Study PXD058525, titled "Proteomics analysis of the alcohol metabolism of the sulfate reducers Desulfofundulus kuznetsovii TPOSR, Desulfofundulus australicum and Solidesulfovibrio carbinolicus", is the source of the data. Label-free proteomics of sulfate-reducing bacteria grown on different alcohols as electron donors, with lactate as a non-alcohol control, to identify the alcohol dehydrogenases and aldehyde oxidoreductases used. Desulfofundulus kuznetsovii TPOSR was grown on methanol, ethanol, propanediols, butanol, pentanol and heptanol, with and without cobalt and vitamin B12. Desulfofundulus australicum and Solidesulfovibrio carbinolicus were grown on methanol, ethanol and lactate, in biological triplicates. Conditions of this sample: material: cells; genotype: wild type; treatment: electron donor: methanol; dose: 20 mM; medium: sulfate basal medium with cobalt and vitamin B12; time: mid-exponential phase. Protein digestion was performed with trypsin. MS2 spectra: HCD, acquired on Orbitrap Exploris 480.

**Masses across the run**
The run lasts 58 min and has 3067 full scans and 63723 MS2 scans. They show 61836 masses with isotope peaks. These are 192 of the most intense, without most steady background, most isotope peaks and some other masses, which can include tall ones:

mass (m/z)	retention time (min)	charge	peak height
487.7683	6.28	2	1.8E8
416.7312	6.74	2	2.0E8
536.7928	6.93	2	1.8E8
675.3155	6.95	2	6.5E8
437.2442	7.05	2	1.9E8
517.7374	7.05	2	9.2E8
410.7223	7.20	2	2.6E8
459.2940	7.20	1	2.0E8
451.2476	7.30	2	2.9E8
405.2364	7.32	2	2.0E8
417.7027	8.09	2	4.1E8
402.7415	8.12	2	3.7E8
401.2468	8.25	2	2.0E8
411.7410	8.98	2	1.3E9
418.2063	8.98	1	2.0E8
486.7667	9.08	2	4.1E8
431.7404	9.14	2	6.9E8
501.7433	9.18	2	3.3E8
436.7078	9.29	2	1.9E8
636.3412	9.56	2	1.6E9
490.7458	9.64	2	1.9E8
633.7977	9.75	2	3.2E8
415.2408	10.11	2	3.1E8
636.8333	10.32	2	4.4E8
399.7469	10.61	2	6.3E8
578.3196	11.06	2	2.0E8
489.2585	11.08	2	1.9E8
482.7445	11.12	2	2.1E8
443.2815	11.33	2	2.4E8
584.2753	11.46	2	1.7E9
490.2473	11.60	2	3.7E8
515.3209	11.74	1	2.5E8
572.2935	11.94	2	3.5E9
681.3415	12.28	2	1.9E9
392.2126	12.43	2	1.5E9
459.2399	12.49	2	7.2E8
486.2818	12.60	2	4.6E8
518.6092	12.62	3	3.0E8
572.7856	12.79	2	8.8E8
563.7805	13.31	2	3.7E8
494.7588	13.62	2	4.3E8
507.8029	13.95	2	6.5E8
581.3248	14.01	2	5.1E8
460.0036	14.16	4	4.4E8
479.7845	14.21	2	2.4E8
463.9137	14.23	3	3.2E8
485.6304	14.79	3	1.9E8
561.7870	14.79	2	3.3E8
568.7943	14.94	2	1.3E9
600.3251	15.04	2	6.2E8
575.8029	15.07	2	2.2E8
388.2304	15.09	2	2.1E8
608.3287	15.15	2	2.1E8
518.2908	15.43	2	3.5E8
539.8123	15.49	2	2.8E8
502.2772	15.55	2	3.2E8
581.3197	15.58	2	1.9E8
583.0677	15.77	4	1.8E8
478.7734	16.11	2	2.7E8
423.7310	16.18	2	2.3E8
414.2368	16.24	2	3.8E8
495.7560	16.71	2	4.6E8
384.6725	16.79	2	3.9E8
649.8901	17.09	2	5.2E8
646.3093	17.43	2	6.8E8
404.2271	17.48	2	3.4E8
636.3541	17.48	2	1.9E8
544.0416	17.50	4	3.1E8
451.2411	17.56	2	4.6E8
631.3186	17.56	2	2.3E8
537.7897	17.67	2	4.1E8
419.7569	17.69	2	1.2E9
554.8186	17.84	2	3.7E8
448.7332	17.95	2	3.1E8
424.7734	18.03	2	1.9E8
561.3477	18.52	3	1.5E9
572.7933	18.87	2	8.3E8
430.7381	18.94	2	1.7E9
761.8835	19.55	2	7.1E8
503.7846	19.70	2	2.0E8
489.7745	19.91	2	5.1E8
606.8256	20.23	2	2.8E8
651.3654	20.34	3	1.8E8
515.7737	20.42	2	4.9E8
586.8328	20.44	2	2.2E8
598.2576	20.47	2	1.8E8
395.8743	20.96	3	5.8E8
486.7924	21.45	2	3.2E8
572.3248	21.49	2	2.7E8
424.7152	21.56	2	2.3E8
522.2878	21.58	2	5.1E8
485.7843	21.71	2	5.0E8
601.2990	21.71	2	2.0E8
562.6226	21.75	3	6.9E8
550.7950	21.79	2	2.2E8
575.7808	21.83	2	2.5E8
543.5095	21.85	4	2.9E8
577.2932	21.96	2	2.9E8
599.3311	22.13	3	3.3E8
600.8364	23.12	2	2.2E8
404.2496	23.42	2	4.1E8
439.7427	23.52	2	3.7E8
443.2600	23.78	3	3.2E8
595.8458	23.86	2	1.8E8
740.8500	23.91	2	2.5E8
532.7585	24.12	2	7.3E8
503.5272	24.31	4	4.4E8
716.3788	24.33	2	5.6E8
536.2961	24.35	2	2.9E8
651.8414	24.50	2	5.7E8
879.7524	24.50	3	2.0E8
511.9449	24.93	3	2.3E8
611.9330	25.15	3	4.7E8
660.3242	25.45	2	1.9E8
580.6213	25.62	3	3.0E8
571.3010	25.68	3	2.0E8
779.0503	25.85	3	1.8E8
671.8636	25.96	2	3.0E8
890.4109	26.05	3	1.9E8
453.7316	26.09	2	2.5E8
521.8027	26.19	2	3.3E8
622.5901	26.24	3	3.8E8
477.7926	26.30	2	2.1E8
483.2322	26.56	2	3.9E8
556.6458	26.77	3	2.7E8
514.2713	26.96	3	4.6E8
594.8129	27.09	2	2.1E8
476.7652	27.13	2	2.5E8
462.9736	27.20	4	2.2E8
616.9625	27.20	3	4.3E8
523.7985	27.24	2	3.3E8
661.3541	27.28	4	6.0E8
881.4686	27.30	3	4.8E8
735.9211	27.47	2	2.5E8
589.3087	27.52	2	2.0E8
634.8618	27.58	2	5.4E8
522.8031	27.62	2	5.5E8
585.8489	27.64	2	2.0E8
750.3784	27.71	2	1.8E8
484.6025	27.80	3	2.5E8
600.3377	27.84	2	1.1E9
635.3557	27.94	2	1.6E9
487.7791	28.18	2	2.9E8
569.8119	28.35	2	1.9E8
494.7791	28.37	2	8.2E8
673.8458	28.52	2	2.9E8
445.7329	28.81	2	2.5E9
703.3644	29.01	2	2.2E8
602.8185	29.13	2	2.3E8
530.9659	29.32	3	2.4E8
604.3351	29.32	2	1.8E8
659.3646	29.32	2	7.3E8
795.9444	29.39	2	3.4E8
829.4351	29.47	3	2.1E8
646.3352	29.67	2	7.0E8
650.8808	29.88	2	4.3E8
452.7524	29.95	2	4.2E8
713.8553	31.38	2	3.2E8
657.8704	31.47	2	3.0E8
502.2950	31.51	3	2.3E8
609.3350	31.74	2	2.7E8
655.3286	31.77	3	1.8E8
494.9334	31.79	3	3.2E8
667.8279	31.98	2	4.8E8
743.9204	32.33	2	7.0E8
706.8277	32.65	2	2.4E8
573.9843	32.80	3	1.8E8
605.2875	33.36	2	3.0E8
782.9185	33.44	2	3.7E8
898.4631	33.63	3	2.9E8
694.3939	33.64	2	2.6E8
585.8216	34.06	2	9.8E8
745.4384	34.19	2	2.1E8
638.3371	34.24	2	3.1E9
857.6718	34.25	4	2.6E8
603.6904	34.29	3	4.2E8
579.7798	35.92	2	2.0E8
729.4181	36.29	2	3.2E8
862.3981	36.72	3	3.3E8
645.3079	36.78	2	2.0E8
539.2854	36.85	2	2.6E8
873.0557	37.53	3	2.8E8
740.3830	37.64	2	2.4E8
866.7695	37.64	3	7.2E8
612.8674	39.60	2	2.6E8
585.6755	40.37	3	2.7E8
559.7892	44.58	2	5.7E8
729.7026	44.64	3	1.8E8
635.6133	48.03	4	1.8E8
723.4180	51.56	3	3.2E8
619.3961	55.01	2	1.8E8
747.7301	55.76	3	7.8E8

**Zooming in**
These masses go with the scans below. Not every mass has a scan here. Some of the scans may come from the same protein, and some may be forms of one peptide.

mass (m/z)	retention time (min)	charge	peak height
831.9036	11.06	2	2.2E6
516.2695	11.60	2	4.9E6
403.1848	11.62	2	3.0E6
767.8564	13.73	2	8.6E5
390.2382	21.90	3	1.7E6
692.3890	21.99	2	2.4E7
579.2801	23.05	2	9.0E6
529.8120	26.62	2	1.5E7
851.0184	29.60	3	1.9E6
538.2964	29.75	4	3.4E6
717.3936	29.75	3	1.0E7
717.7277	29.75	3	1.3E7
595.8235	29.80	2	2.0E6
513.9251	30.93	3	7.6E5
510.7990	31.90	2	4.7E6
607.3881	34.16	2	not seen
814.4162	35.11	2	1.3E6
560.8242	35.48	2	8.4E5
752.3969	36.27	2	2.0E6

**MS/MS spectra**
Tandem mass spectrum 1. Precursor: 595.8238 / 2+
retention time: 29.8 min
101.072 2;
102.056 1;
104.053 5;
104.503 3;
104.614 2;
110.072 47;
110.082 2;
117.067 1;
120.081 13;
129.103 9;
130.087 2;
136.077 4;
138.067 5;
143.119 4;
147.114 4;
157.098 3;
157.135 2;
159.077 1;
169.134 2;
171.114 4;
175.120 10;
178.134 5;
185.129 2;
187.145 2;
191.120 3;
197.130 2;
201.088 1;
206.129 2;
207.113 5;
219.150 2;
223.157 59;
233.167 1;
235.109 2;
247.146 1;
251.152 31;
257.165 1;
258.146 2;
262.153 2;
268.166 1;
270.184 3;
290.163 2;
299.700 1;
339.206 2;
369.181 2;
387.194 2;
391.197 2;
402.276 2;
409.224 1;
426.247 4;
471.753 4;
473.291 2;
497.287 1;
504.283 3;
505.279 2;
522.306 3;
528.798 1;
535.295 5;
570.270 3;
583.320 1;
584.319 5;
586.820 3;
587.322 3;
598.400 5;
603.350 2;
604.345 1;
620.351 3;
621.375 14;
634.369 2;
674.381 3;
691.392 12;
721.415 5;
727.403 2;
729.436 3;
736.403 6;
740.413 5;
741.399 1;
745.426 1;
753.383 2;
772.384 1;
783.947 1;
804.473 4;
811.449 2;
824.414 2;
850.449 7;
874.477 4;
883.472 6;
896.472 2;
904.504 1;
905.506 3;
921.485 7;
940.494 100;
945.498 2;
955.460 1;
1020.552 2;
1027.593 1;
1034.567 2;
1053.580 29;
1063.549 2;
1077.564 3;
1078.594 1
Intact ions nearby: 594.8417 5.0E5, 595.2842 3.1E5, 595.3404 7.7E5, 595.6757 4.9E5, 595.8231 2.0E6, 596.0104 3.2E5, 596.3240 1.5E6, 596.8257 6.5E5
Best candidate: HIGFDVTFVR
Estimated confidence: very strong
Marked peaks: 110.07 is immonium H | 120.08 is immonium F | 143.12 is IG-CO internal | 171.11 is IG internal | 175.12 is y1 | 219.15 is FV-CO internal | 223.16 is a2 | 247.15 is FV internal | 251.15 is b2 | 257.17 is y2-NH3 | 290.16 is b3-H2O | 505.28 is y4-NH3 | 522.31 is y4 | 570.27 is b5 | 586.82 is p-H2O²⁺ | 587.32 is p-H2O²⁺ M+1 | 604.35 is y5-NH3 | 621.38 is y5 | 736.40 is y6 | 883.47 is y7 | 940.49 is y8 | 1053.58 is y9

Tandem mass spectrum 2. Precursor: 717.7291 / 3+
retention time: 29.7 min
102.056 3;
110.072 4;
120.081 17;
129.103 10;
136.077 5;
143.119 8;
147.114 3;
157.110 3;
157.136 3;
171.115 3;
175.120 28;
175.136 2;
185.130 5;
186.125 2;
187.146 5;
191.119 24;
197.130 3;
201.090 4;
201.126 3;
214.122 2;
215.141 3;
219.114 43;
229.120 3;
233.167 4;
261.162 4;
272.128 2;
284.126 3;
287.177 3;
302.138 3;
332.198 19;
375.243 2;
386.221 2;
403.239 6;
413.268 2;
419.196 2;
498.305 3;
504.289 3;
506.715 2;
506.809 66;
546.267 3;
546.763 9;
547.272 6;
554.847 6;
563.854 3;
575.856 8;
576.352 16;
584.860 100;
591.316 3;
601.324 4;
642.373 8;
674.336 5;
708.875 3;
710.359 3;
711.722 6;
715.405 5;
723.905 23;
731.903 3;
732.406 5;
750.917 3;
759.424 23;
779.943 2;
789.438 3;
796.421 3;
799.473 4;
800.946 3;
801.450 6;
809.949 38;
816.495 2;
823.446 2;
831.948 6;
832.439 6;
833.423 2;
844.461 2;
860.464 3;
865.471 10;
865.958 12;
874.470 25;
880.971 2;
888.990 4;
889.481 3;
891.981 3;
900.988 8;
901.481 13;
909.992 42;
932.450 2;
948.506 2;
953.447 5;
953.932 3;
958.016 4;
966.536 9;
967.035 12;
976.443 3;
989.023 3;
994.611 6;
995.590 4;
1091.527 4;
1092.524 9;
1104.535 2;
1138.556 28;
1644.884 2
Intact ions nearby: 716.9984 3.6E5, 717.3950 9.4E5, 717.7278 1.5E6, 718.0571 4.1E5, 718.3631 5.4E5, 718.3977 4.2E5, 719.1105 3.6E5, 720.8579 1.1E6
Best candidate: AFIAETAYDPVFGARPLRR as its M+1 isotope
Estimated confidence: very strong
Marked peaks: 102.06 is immonium E | 120.08 is immonium F | 136.08 is immonium Y | 157.11 is y1-H2O | 157.14 is IA-CO internal | 175.12 is y1 | 185.13 is IA internal | 191.12 is a2 | 197.13 is PV internal | 201.09 is AE internal | 219.11 is b2 | 233.17 is FI-CO internal | 261.16 is FI internal | 284.13 is AET-H2O internal | 302.14 is AET internal | 332.20 is b3 | 375.24 is a4 | 403.24 is b4 | 413.27 is y7²⁺ | 576.35 is y10-NH3²⁺ | 584.86 is y10²⁺ | 642.37 is y11²⁺ | 711.72 is p-NH3³⁺ | 723.91 is y12²⁺ | 750.92 is y13-NH3²⁺ | 759.42 is y13²⁺ | 800.95 is y14-H2O²⁺ | 801.45 is y14-H2O²⁺ M+1 | 809.95 is y14²⁺ | 865.47 is y15-H2O²⁺ | 865.96 is y15-NH3²⁺ | 874.47 is y15²⁺ | 900.99 is y16-H2O²⁺ | 909.99 is y16²⁺ | 958.02 is y17-NH3²⁺ | 966.54 is y17²⁺ | 967.04 is y17²⁺ M+1

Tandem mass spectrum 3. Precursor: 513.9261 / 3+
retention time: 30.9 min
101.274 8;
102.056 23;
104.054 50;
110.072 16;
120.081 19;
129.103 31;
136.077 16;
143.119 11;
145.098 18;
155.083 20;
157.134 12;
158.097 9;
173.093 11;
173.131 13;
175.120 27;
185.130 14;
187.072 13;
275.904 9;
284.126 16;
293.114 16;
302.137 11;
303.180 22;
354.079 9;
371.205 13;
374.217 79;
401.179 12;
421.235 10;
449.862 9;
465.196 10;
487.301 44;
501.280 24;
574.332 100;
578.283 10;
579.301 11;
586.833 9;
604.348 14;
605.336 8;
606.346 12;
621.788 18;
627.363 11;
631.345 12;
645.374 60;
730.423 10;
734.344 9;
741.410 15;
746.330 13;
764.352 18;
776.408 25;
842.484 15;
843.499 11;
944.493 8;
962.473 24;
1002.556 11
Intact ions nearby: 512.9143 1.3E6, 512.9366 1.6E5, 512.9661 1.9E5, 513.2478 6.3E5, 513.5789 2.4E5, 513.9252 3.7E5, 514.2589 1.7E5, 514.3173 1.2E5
Best candidate: ATEYIGEMASLAQR
Estimated confidence: very strong
Marked peaks: 102.06 is immonium E | 104.05 is immonium M | 136.08 is immonium Y | 145.10 is a2 | 155.08 is b2-H2O | 157.13 is LA-CO internal | 173.09 is b2 | 175.12 is y1 | 185.13 is LA internal | 187.07 is GE internal | 284.13 is b3-H2O | 293.11 is EY internal | 302.14 is b3 | 303.18 is y2 | 374.22 is y3 | 465.20 is b4 | 487.30 is y4 | 574.33 is y5 | 578.28 is b5 | 627.36 is y6-H2O | 645.37 is y6 | 764.35 is b7 | 776.41 is y7 | 962.47 is y9

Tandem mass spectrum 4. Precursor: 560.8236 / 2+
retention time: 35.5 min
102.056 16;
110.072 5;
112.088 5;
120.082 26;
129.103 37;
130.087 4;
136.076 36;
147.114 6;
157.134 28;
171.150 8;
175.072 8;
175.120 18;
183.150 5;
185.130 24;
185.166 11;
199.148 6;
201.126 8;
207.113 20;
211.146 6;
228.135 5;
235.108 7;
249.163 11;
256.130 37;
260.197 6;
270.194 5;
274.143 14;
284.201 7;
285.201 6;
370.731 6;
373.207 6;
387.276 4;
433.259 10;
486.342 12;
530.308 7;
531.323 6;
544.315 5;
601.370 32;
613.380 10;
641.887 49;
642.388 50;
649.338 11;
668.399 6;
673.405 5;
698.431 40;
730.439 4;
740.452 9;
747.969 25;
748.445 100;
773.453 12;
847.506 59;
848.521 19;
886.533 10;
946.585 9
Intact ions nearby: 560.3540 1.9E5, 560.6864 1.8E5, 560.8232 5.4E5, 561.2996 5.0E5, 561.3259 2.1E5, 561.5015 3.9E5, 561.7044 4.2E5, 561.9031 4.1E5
Best candidate: SSVVFDVLVR
Estimated confidence: very strong
Marked peaks: 112.09 is immonium R-NH3 | 120.08 is immonium F | 175.07 is b2 | 175.12 is y1 | 256.13 is b3-H2O | 274.14 is b3 | 373.21 is b4 | 387.28 is y3 | 486.34 is y4 | 601.37 is y5 | 730.44 is y6-H2O | 748.45 is y6 | 847.51 is y7 | 946.59 is y8

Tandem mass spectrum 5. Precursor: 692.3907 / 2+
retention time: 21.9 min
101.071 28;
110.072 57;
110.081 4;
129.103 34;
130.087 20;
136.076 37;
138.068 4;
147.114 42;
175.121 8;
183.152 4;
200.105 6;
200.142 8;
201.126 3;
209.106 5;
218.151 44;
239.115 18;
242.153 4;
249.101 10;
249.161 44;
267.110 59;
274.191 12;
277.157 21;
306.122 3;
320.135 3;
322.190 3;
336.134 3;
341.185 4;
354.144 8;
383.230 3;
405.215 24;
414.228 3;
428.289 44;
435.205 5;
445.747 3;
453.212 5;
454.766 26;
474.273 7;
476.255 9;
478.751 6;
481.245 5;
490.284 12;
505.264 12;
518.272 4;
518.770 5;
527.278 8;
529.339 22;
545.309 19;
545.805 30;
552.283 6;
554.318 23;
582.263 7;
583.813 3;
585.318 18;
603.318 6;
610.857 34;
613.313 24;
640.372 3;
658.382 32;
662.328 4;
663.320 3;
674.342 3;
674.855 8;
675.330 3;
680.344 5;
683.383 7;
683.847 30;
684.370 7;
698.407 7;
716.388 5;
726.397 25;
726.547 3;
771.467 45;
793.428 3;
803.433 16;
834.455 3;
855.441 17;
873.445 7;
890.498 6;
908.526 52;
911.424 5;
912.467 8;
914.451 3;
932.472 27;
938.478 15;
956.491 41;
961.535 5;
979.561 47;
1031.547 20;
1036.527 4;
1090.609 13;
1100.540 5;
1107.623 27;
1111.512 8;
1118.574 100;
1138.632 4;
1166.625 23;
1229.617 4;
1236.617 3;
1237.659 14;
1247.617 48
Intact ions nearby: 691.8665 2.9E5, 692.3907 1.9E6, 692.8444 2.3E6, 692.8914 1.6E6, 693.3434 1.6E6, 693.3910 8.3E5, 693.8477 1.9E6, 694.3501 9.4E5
Best candidate: YLQAHIETPLAK
Estimated confidence: very strong
Marked peaks: 101.07 is immonium Q | 110.07 is immonium H | 129.10 is y1-H2O | 130.09 is y1-NH3 | 136.08 is immonium Y | 147.11 is y1 | 200.11 is QA internal | 200.14 is y2-H2O | 201.13 is y2-NH3 | 209.11 is AH internal | 218.15 is y2 | 242.15 is LQ internal | 249.16 is a2 | 277.16 is b2 | 322.19 is AHI internal | 383.23 is TPLA internal | 405.22 is b3 | 428.29 is y4 | 454.77 is y8²⁺ | 476.26 is b4 | 478.75 is b8²⁺ | 481.25 is HIET internal | 490.28 is y9²⁺ | 518.27 is b9-H2O²⁺ | 518.77 is b9-H2O²⁺ M+1 | 527.28 is b9²⁺ | 529.34 is y5 | 545.31 is y10-H2O²⁺ | 545.81 is y10-NH3²⁺ | 554.32 is y10²⁺ | 583.81 is b10²⁺ | 585.32 is a5 | 610.86 is y11²⁺ | 613.31 is b5 | 640.37 is y6-H2O | 658.38 is y6 | 683.38 is p-H2O²⁺ | 698.41 is a6 | 726.40 is b6 | 771.47 is y7 | 855.44 is b7 | 908.53 is y8 | 938.48 is b8-H2O | 956.49 is b8 | 979.56 is y9 | 1107.62 is y10 | 1138.63 is a10 | 1166.63 is b10 | 1237.66 is b11
Probable second peptide in the scan: HESVESLEAEVR, charge 2, m/z 692.84; its peaks: 175.12 is y1 | 267.11 is b2 | 274.19 is y2 | 354.14 is b3 | 453.21 is b4 | 474.27 is y4 | 603.32 is y5 | 803.43 is y7 | 932.47 is y8 | 1031.55 is y9 | 1118.57 is y10 | 1247.62 is y11

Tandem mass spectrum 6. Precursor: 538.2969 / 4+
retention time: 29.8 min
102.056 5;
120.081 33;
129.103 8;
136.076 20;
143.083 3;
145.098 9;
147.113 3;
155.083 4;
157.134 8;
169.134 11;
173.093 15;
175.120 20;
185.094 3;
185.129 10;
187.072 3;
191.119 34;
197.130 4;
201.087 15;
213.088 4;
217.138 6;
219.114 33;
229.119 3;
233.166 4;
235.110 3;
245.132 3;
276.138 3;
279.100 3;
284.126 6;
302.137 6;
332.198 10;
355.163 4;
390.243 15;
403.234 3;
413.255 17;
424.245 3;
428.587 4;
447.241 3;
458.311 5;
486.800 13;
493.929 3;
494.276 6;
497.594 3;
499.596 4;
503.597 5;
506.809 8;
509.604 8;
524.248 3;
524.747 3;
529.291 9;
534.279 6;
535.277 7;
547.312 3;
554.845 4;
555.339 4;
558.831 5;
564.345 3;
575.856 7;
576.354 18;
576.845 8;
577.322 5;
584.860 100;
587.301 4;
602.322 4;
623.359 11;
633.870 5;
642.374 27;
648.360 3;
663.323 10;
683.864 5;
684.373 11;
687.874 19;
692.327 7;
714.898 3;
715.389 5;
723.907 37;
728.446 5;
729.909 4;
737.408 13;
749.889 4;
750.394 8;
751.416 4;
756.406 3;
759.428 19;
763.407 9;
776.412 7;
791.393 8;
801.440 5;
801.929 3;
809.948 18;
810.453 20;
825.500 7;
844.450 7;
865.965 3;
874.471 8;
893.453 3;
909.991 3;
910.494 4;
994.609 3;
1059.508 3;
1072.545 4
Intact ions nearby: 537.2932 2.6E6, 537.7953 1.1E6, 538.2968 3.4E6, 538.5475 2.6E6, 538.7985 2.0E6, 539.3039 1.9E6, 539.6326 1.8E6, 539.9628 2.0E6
Best candidate: AFIAETAYDPVFGARPLRR
Estimated confidence: very strong
Marked peaks: 102.06 is immonium E | 120.08 is immonium F | 136.08 is immonium Y | 145.10 is TA-CO internal | 155.08 is TA-H2O internal | 157.13 is IA-CO internal | 169.13 is PV-CO internal | 173.09 is TA internal | 175.12 is y1 | 185.09 is DP-CO internal | 185.13 is IA internal | 191.12 is a2 | 197.13 is PV internal | 201.09 is AE internal | 213.09 is DP internal | 219.11 is b2 | 235.11 is AY internal | 276.14 is FGA internal | 279.10 is YD internal | 284.13 is AET-H2O internal | 302.14 is AET internal | 332.20 is b3 | 390.24 is y10³⁺ | 403.23 is b4 | 428.59 is y11³⁺ | 486.80 is y8²⁺ | 576.35 is y10-NH3²⁺ | 584.86 is y10²⁺ | 642.37 is y11²⁺ | 714.90 is y12-H2O²⁺ | 715.39 is y12-NH3²⁺ | 723.91 is y12²⁺ | 759.43 is y13²⁺ | 801.44 is y14-NH3²⁺ | 809.95 is y14²⁺ | 810.45 is y14²⁺ M+1 | 865.97 is y15-NH3²⁺ | 874.47 is y15²⁺ | 909.99 is y16²⁺ | 910.49 is y16²⁺ M+1

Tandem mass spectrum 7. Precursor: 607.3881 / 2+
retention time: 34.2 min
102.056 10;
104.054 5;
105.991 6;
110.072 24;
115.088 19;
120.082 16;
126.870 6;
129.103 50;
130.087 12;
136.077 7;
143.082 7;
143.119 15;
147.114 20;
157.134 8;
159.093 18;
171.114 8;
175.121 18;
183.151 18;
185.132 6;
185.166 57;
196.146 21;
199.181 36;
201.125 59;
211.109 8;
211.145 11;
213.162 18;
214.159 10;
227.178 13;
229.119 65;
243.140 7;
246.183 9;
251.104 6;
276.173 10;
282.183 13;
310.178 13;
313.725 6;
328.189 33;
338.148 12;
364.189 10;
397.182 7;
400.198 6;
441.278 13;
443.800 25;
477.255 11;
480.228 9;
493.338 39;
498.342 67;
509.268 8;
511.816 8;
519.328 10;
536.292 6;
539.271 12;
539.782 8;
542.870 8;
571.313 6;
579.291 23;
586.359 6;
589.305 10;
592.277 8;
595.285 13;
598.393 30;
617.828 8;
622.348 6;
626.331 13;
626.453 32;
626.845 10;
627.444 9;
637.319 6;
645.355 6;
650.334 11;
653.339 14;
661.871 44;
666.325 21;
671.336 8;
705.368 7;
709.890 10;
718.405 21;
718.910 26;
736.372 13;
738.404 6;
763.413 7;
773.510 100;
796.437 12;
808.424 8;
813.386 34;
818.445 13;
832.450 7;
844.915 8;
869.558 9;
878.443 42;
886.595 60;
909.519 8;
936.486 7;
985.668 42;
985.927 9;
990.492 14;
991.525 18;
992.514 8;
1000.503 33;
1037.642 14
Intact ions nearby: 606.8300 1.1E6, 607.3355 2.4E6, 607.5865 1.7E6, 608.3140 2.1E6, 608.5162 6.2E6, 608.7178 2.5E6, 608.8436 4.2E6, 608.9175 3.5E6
Best candidate: EVVLFKPLLR
Estimated confidence: very strong
Marked peaks: 102.06 is a1 | 120.08 is immonium F | 175.12 is y1 | 201.13 is a2 | 211.11 is b2-H2O | 229.12 is b2 | 310.18 is b3-H2O | 313.73 is y5²⁺ | 328.19 is b3 | 441.28 is b4 | 443.80 is y7²⁺ | 493.34 is y8²⁺ | 498.34 is y4 | 511.82 is b9-NH3²⁺ | 542.87 is y9²⁺ | 598.39 is p-H2O²⁺ | 773.51 is y6 | 869.56 is y7-NH3 | 886.60 is y7 | 985.67 is y8

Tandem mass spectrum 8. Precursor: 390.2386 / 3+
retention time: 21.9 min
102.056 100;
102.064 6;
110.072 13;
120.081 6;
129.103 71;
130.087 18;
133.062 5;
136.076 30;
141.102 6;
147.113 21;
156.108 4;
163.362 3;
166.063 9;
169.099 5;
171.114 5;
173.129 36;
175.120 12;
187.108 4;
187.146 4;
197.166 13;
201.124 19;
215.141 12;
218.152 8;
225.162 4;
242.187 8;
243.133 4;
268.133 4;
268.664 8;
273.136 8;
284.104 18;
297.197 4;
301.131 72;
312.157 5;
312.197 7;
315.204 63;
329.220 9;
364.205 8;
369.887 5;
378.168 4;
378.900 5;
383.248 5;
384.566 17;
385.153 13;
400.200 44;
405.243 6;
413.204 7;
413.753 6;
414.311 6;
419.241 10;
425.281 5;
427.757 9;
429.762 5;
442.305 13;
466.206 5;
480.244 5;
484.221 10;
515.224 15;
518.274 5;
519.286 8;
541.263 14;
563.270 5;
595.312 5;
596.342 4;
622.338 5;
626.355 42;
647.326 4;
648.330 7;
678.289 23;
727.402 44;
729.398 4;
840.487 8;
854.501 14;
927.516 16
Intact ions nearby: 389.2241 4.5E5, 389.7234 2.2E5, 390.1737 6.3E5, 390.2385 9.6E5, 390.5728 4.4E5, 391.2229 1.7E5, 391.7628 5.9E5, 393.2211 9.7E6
Best candidate: KISLTLT(-h2o)DPAK
Estimated confidence: moderate
Competing matches: KISLTLTD(-h2o)PAK - very weak; KISLT(-h2o)LTDPAK - very weak
Marked peaks (first sequence): 129.10 is y1-H2O | 130.09 is y1-NH3 | 147.11 is y1 | 156.11 is b3-H2O²⁺ | 201.12 is y2-NH3 | 218.15 is y2 | 225.16 is b2-NH3 | 242.19 is b2 | 297.20 is y3-H2O | 312.16 is LT(-h2o)D internal | 312.20 is b3-NH3 | 315.20 is y3 | 329.22 is b3 | 364.21 is y7²⁺ | 384.57 is p-NH3³⁺ | 413.20 is y4-NH3 | 414.31 is a4 | 419.24 is b8-NH3²⁺ | 425.28 is b4-NH3 | 427.76 is b8²⁺ | 442.31 is b4 | 626.36 is y6 | 727.40 is y7 | 840.49 is y8 | 854.50 is b8 | 927.52 is y9

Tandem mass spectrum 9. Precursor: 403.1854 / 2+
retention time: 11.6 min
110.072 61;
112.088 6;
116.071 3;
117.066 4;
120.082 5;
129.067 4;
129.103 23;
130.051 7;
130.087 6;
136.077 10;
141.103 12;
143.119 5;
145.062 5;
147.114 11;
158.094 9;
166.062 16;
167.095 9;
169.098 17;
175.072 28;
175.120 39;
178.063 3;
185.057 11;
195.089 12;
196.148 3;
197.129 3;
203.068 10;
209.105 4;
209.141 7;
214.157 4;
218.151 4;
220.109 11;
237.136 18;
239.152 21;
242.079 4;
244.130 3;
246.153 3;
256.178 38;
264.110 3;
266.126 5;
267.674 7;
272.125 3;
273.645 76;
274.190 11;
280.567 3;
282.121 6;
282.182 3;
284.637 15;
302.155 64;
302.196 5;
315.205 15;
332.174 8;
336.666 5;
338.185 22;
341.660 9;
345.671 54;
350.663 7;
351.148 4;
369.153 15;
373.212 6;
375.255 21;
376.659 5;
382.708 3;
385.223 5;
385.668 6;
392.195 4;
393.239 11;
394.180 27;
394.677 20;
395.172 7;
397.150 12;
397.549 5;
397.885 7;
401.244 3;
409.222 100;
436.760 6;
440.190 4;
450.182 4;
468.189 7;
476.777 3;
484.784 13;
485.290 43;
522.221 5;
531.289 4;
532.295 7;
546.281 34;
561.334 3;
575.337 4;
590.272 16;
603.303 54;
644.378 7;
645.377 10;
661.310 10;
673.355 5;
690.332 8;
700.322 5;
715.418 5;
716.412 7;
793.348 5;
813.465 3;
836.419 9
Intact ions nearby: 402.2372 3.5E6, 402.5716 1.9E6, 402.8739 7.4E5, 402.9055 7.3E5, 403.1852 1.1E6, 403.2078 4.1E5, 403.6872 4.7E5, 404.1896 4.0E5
Best candidate: DSGHAYR
Estimated confidence: very strong
Marked peaks: 110.07 is immonium H | 112.09 is immonium R-NH3 | 117.07 is SG-CO internal | 136.08 is immonium Y | 145.06 is SG internal | 158.09 is y1-NH3 | 167.10 is GH-CO internal | 175.07 is a2 | 175.12 is y1 | 185.06 is b2-H2O | 195.09 is GH internal | 203.07 is b2 | 209.11 is HA internal | 242.08 is b3-H2O | 264.11 is SGH-H2O internal | 266.13 is GHA internal | 273.65 is y4²⁺ | 282.12 is SGH internal | 302.16 is y5²⁺ | 336.67 is y6-H2O²⁺ | 338.19 is y2 | 345.67 is y6²⁺ | 369.15 is a4 | 392.20 is y3-NH3 | 394.18 is p-H2O²⁺ | 397.15 is b4 | 409.22 is y3 | 440.19 is a5 | 468.19 is b5 | 546.28 is y4 | 603.30 is y5 | 690.33 is y6

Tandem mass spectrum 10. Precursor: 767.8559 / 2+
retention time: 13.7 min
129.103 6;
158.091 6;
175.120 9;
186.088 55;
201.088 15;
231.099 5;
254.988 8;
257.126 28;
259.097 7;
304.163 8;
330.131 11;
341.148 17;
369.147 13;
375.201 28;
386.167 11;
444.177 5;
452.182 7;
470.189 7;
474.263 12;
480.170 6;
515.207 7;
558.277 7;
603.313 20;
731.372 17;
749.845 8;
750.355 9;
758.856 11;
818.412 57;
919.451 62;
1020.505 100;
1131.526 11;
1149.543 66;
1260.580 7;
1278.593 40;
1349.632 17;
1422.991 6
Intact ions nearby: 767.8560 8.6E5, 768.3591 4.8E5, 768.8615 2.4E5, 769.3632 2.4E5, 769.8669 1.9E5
Best candidate: ANAEETTSQEVAER
Estimated confidence: very strong
Marked peaks: 158.09 is a2 | 175.12 is y1 | 186.09 is b2 | 201.09 is AE internal | 231.10 is ET internal | 257.13 is b3 | 304.16 is y2 | 330.13 is AEE internal | 369.15 is b4-NH3 | 375.20 is y3 | 386.17 is b4 | 444.18 is NAEE internal | 474.26 is y4 | 515.21 is b5 | 603.31 is y5 | 731.37 is y6 | 758.86 is p-H2O²⁺ | 818.41 is y7 | 919.45 is y8 | 1020.51 is y9 | 1131.53 is y10-H2O | 1149.54 is y10 | 1260.58 is y11-H2O | 1278.59 is y11 | 1349.63 is y12

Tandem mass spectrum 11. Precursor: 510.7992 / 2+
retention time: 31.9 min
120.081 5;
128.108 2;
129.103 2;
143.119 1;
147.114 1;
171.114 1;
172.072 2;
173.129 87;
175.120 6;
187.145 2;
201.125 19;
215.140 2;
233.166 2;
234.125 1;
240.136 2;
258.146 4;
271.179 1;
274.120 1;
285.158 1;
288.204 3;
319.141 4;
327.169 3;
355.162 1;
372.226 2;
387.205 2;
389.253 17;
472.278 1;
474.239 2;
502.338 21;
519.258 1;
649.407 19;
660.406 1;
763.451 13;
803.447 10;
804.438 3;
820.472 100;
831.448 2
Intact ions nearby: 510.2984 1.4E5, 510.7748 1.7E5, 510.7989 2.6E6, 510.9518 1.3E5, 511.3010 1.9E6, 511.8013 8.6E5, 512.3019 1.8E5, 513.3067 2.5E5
Best candidate: SLGNFITIR
Estimated confidence: very strong
Marked peaks: 120.08 is immonium F | 143.12 is LG-CO internal | 171.11 is LG internal | 172.07 is GN internal | 173.13 is a2 | 175.12 is y1 | 187.15 is IT-CO internal | 201.13 is b2 | 215.14 is IT internal | 240.14 is b3-H2O | 258.15 is b3 | 271.18 is y2-NH3 | 285.16 is LGN internal | 288.20 is y2 | 319.14 is GNF internal | 355.16 is b4-NH3 | 372.23 is y3-NH3 | 389.25 is y3 | 502.34 is y4 | 519.26 is b5 | 649.41 is y5 | 763.45 is y6 | 803.45 is y7-NH3 | 820.47 is y7

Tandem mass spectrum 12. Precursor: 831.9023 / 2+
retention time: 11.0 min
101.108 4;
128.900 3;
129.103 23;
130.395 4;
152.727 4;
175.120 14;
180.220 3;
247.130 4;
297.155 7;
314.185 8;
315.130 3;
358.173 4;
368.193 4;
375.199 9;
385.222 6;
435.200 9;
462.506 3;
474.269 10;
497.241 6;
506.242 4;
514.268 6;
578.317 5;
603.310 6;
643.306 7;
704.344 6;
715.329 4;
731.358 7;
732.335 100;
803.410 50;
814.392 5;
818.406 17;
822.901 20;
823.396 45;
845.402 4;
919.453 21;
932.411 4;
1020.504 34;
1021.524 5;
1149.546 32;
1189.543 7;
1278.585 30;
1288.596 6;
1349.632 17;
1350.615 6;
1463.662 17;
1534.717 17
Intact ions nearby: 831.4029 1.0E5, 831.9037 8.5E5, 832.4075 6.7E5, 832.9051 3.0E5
Relative to scan 10, this peptide measures about 128.09 Da heavier. The peaks in common include scan 10's y5, y6, y7, y8, y9, y10, y11 and y12. Shifted by that mass: scan 10's b2 to 314.19 (b3 here), b3 to 385.22 (b4 here), b4 to 514.27 (b5 here), b5 to 643.31 (b6 here).
Best candidate: KANAEETTSQEVAER
Estimated confidence: very strong
Marked peaks: 101.11 is a1 | 175.12 is y1 | 297.16 is b3-NH3 | 314.19 is b3 | 315.13 is NAE internal | 358.17 is y3-NH3 | 368.19 is b4-NH3 | 375.20 is y3 | 385.22 is b4 | 474.27 is y4 | 497.24 is b5-NH3 | 514.27 is b5 | 603.31 is y5 | 643.31 is b6 | 731.36 is y6 | 732.34 is y13²⁺ | 818.41 is y7 | 822.90 is p-H2O²⁺ | 823.40 is p-NH3²⁺ | 845.40 is b8 | 919.45 is y8 | 1020.50 is y9 | 1149.55 is y10 | 1189.54 is b11 | 1278.59 is y11 | 1288.60 is b12 | 1349.63 is y12 | 1463.66 is y13 | 1534.72 is y14

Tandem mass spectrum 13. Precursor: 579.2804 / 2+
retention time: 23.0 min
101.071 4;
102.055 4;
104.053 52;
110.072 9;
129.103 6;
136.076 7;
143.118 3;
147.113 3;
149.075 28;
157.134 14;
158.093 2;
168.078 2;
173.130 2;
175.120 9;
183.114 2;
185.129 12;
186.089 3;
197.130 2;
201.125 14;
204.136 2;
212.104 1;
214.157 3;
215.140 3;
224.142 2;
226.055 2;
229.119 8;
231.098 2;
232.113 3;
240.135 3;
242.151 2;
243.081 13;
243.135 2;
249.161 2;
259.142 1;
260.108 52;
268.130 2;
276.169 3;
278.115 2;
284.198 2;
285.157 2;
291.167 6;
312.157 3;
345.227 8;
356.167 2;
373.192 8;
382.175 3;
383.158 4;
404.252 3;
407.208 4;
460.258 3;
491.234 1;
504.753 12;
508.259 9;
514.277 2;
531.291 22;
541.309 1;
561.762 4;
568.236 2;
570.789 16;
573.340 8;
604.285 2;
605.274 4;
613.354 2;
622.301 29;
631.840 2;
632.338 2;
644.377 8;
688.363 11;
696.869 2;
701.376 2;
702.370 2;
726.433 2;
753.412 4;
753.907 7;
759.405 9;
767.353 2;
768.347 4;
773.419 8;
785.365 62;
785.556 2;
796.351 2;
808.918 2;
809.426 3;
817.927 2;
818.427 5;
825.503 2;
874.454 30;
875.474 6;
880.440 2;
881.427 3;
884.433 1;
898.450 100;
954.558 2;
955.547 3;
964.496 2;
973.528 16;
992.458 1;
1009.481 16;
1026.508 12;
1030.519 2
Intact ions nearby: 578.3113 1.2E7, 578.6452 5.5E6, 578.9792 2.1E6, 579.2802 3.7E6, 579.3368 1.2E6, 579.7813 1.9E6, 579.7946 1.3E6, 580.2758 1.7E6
Best candidate: MQLYNTMTR
Estimated confidence: very strong
Marked peaks: 101.07 is immonium Q | 104.05 is immonium M | 136.08 is immonium Y | 158.09 is y1-NH3 | 175.12 is y1 | 214.16 is QL-CO internal | 232.11 is a2 | 242.15 is QL internal | 243.08 is b2-NH3 | 259.14 is y2-NH3 | 260.11 is b2 | 276.17 is y2 | 278.12 is YN internal | 356.17 is b3-NH3 | 373.19 is b3 | 407.21 is y3 | 491.23 is y4-NH3 | 504.75 is y8-H2O²⁺ | 508.26 is y4 | 604.29 is y5-H2O | 605.27 is y5-NH3 | 622.30 is y5 | 767.35 is y6-H2O | 785.37 is y6 | 880.44 is y7-H2O | 881.43 is y7-NH3 | 898.45 is y7 | 1009.48 is y8-NH3 | 1026.51 is y8
Probable second peptide in the scan: AIVTEIPGTTR, charge 2, m/z 579.34; its peaks: 185.13 is b2 | 284.20 is b3 | 531.29 is y5 | 644.38 is y6 | 773.42 is y7

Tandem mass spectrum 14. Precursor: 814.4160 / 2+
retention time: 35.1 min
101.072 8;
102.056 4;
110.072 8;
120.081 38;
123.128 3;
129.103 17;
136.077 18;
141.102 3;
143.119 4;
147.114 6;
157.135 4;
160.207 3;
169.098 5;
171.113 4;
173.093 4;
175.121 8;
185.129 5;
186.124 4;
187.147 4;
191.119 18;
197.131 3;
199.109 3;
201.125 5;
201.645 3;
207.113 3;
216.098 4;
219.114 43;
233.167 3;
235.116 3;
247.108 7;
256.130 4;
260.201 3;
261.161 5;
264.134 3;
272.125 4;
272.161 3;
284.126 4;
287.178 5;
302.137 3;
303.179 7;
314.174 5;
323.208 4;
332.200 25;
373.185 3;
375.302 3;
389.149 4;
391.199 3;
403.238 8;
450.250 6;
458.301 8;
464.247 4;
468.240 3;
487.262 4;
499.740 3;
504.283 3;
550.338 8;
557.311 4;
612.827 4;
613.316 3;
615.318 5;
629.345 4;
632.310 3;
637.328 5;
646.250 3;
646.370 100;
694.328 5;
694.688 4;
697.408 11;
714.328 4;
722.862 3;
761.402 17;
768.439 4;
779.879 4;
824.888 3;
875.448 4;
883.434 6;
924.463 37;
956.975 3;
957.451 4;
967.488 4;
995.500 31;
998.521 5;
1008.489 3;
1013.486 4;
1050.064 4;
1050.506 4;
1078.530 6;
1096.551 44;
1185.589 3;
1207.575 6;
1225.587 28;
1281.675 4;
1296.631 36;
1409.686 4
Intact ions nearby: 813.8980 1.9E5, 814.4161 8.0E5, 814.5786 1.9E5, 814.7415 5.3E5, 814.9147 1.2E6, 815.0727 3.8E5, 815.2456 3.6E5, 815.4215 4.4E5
Relative to scan 6, the neutral mass is about 522.34 Da lighter. The peaks in common include scan 6's b2, b3, b4 and y1.
Best candidate: AFIAETAYDPVFGAR
Estimated confidence: very strong
Marked peaks: 102.06 is immonium E | 120.08 is immonium F | 136.08 is immonium Y | 157.14 is IA-CO internal | 173.09 is TA internal | 175.12 is y1 | 185.13 is IA internal | 191.12 is a2 | 197.13 is PV internal | 219.11 is b2 | 233.17 is FI-CO internal | 261.16 is FI internal | 284.13 is AET-H2O internal | 302.14 is AET internal | 303.18 is y3 | 314.17 is IAE internal | 332.20 is b3 | 403.24 is b4 | 450.25 is y4 | 615.32 is b6-H2O | 629.35 is y6-NH3 | 646.37 is y6 | 761.40 is y7 | 924.46 is y8 | 995.50 is y9 | 1078.53 is y10-H2O | 1096.55 is y10 | 1207.58 is y11-H2O | 1225.59 is y11 | 1296.63 is y12

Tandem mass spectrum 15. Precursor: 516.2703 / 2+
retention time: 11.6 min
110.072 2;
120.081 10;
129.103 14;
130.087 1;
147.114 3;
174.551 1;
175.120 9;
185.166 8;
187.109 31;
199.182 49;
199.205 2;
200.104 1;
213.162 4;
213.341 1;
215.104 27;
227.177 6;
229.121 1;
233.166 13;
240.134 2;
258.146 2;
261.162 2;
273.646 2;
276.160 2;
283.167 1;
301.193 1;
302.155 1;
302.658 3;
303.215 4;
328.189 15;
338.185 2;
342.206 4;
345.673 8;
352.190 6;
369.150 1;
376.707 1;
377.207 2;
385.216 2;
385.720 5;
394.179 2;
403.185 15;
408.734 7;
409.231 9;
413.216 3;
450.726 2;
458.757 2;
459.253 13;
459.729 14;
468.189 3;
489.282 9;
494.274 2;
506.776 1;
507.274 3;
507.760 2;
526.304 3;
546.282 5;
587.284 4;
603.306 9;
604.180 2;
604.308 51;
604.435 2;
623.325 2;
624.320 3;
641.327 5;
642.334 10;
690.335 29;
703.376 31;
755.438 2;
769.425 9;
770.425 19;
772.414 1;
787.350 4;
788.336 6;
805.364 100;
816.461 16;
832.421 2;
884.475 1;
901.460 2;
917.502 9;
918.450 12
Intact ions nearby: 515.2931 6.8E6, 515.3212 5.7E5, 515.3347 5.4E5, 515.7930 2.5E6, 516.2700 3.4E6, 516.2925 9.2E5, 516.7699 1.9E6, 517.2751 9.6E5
Compared with scan 9, the neutral mass is about 226.17 Da heavier. The two peak together, so the shorter may have broken off the longer in the ion source. The peaks in common include scan 9's y1, y2, y4, y4²⁺, y5, y5²⁺, y6 and y6²⁺. Shifted by that mass: scan 9's b4 to 623.33 (b6 here).
Best candidate: LIDSGHAYR
Estimated confidence: very strong
Marked peaks: 110.07 is immonium H | 175.12 is y1 | 199.18 is a2 | 227.18 is b2 | 229.12 is ID internal | 273.65 is y4²⁺ | 302.16 is y5²⁺ | 338.19 is y2 | 342.21 is b3 | 345.67 is y6²⁺ | 394.18 is y7-H2O²⁺ | 403.19 is y7²⁺ | 450.73 is y8-H2O²⁺ | 459.73 is y8²⁺ | 507.27 is p-H2O²⁺ | 507.76 is p-NH3²⁺ | 546.28 is y4 | 603.31 is y5 | 623.33 is b6 | 690.34 is y6 | 787.35 is y7-H2O | 788.34 is y7-NH3 | 805.36 is y7 | 918.45 is y8

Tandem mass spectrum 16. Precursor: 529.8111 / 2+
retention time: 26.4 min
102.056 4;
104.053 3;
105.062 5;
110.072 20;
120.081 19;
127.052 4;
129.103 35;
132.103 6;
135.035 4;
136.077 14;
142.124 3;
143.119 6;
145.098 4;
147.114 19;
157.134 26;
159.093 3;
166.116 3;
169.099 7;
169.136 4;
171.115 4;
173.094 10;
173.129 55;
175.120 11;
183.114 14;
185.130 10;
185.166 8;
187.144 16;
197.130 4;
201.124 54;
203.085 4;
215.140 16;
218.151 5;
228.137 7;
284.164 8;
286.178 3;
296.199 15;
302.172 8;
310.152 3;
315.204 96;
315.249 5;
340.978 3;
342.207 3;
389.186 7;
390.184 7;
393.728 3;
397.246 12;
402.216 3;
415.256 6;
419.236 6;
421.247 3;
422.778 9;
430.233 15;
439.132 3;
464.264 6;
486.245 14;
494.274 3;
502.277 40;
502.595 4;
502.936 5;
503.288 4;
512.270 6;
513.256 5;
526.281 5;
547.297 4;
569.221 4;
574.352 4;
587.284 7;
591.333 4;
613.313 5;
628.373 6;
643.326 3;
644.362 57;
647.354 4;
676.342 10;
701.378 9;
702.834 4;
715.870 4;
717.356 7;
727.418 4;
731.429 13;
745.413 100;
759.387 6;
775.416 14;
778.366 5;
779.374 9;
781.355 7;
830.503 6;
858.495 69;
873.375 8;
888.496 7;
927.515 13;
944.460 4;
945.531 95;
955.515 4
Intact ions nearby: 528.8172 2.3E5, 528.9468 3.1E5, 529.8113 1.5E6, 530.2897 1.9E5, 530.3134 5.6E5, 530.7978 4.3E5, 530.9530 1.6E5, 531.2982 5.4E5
Best candidate: ISLTLTDPAK
Estimated confidence: very strong
Marked peaks: 129.10 is y1-H2O | 147.11 is y1 | 169.10 is PA internal | 173.13 is a2 | 183.11 is b2-H2O | 187.14 is LT-CO internal | 197.13 is LT-H2O internal | 201.12 is b2 | 215.14 is LT internal | 218.15 is y2 | 284.16 is SLT-H2O internal | 296.20 is b3-H2O | 302.17 is SLT internal | 315.20 is y3 | 397.25 is b4-H2O | 415.26 is b4 | 430.23 is y4 | 464.26 is y9-H2O²⁺ | 644.36 is y6 | 745.41 is y7 | 858.50 is y8 | 927.52 is y9-H2O | 945.53 is y9

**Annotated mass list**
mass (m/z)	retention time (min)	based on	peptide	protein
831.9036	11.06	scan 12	KANAEETTSQEVAER	cysS
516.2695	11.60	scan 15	LIDSGHAYR	cysS
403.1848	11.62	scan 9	DSGHAYR	cysS
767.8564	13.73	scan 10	ANAEETTSQEVAER	cysS
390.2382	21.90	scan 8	KISLTLT(-h2o)DPAK (site uncertain)	clpB
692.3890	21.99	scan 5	YLQAHIETPLAK	clpB
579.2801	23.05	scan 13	MQLYNTMTR	cysS
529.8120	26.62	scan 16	ISLTLTDPAK	clpB
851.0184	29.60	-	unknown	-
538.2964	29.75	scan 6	AFIAETAYDPVFGARPLRR	clpB
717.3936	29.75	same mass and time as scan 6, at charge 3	AFIAETAYDPVFGARPLRR	clpB
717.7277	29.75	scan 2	AFIAETAYDPVFGARPLRR as its M+1 isotope	clpB
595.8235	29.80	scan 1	HIGFDVTFVR	cysS
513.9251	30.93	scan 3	ATEYIGEMASLAQR	cysS
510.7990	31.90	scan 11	SLGNFITIR	cysS
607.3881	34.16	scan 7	EVVLFKPLLR	clpB
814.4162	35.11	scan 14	AFIAETAYDPVFGAR	clpB
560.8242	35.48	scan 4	SSVVFDVLVR	cysS
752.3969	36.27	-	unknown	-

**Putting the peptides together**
- Scans 1, 3, 4, 9, 10, 11, 12, 13 and 15: 9 peptides of Cysteine--tRNA ligase (cysS, A0A4P6HKR2, Solidesulfovibrio carbinolicus). These scans cover residues 1-9, 42-51, 55-64, 76-90, 113-135 and 269-277 of its 485 residues.
- Scans 2, 5, 6, 7, 8, 14 and 16: 6 peptides of Chaperone protein ClpB (clpB, A0A4P6HKD8, Solidesulfovibrio carbinolicus). These scans cover residues 769-778 and 800-841 of its 866 residues.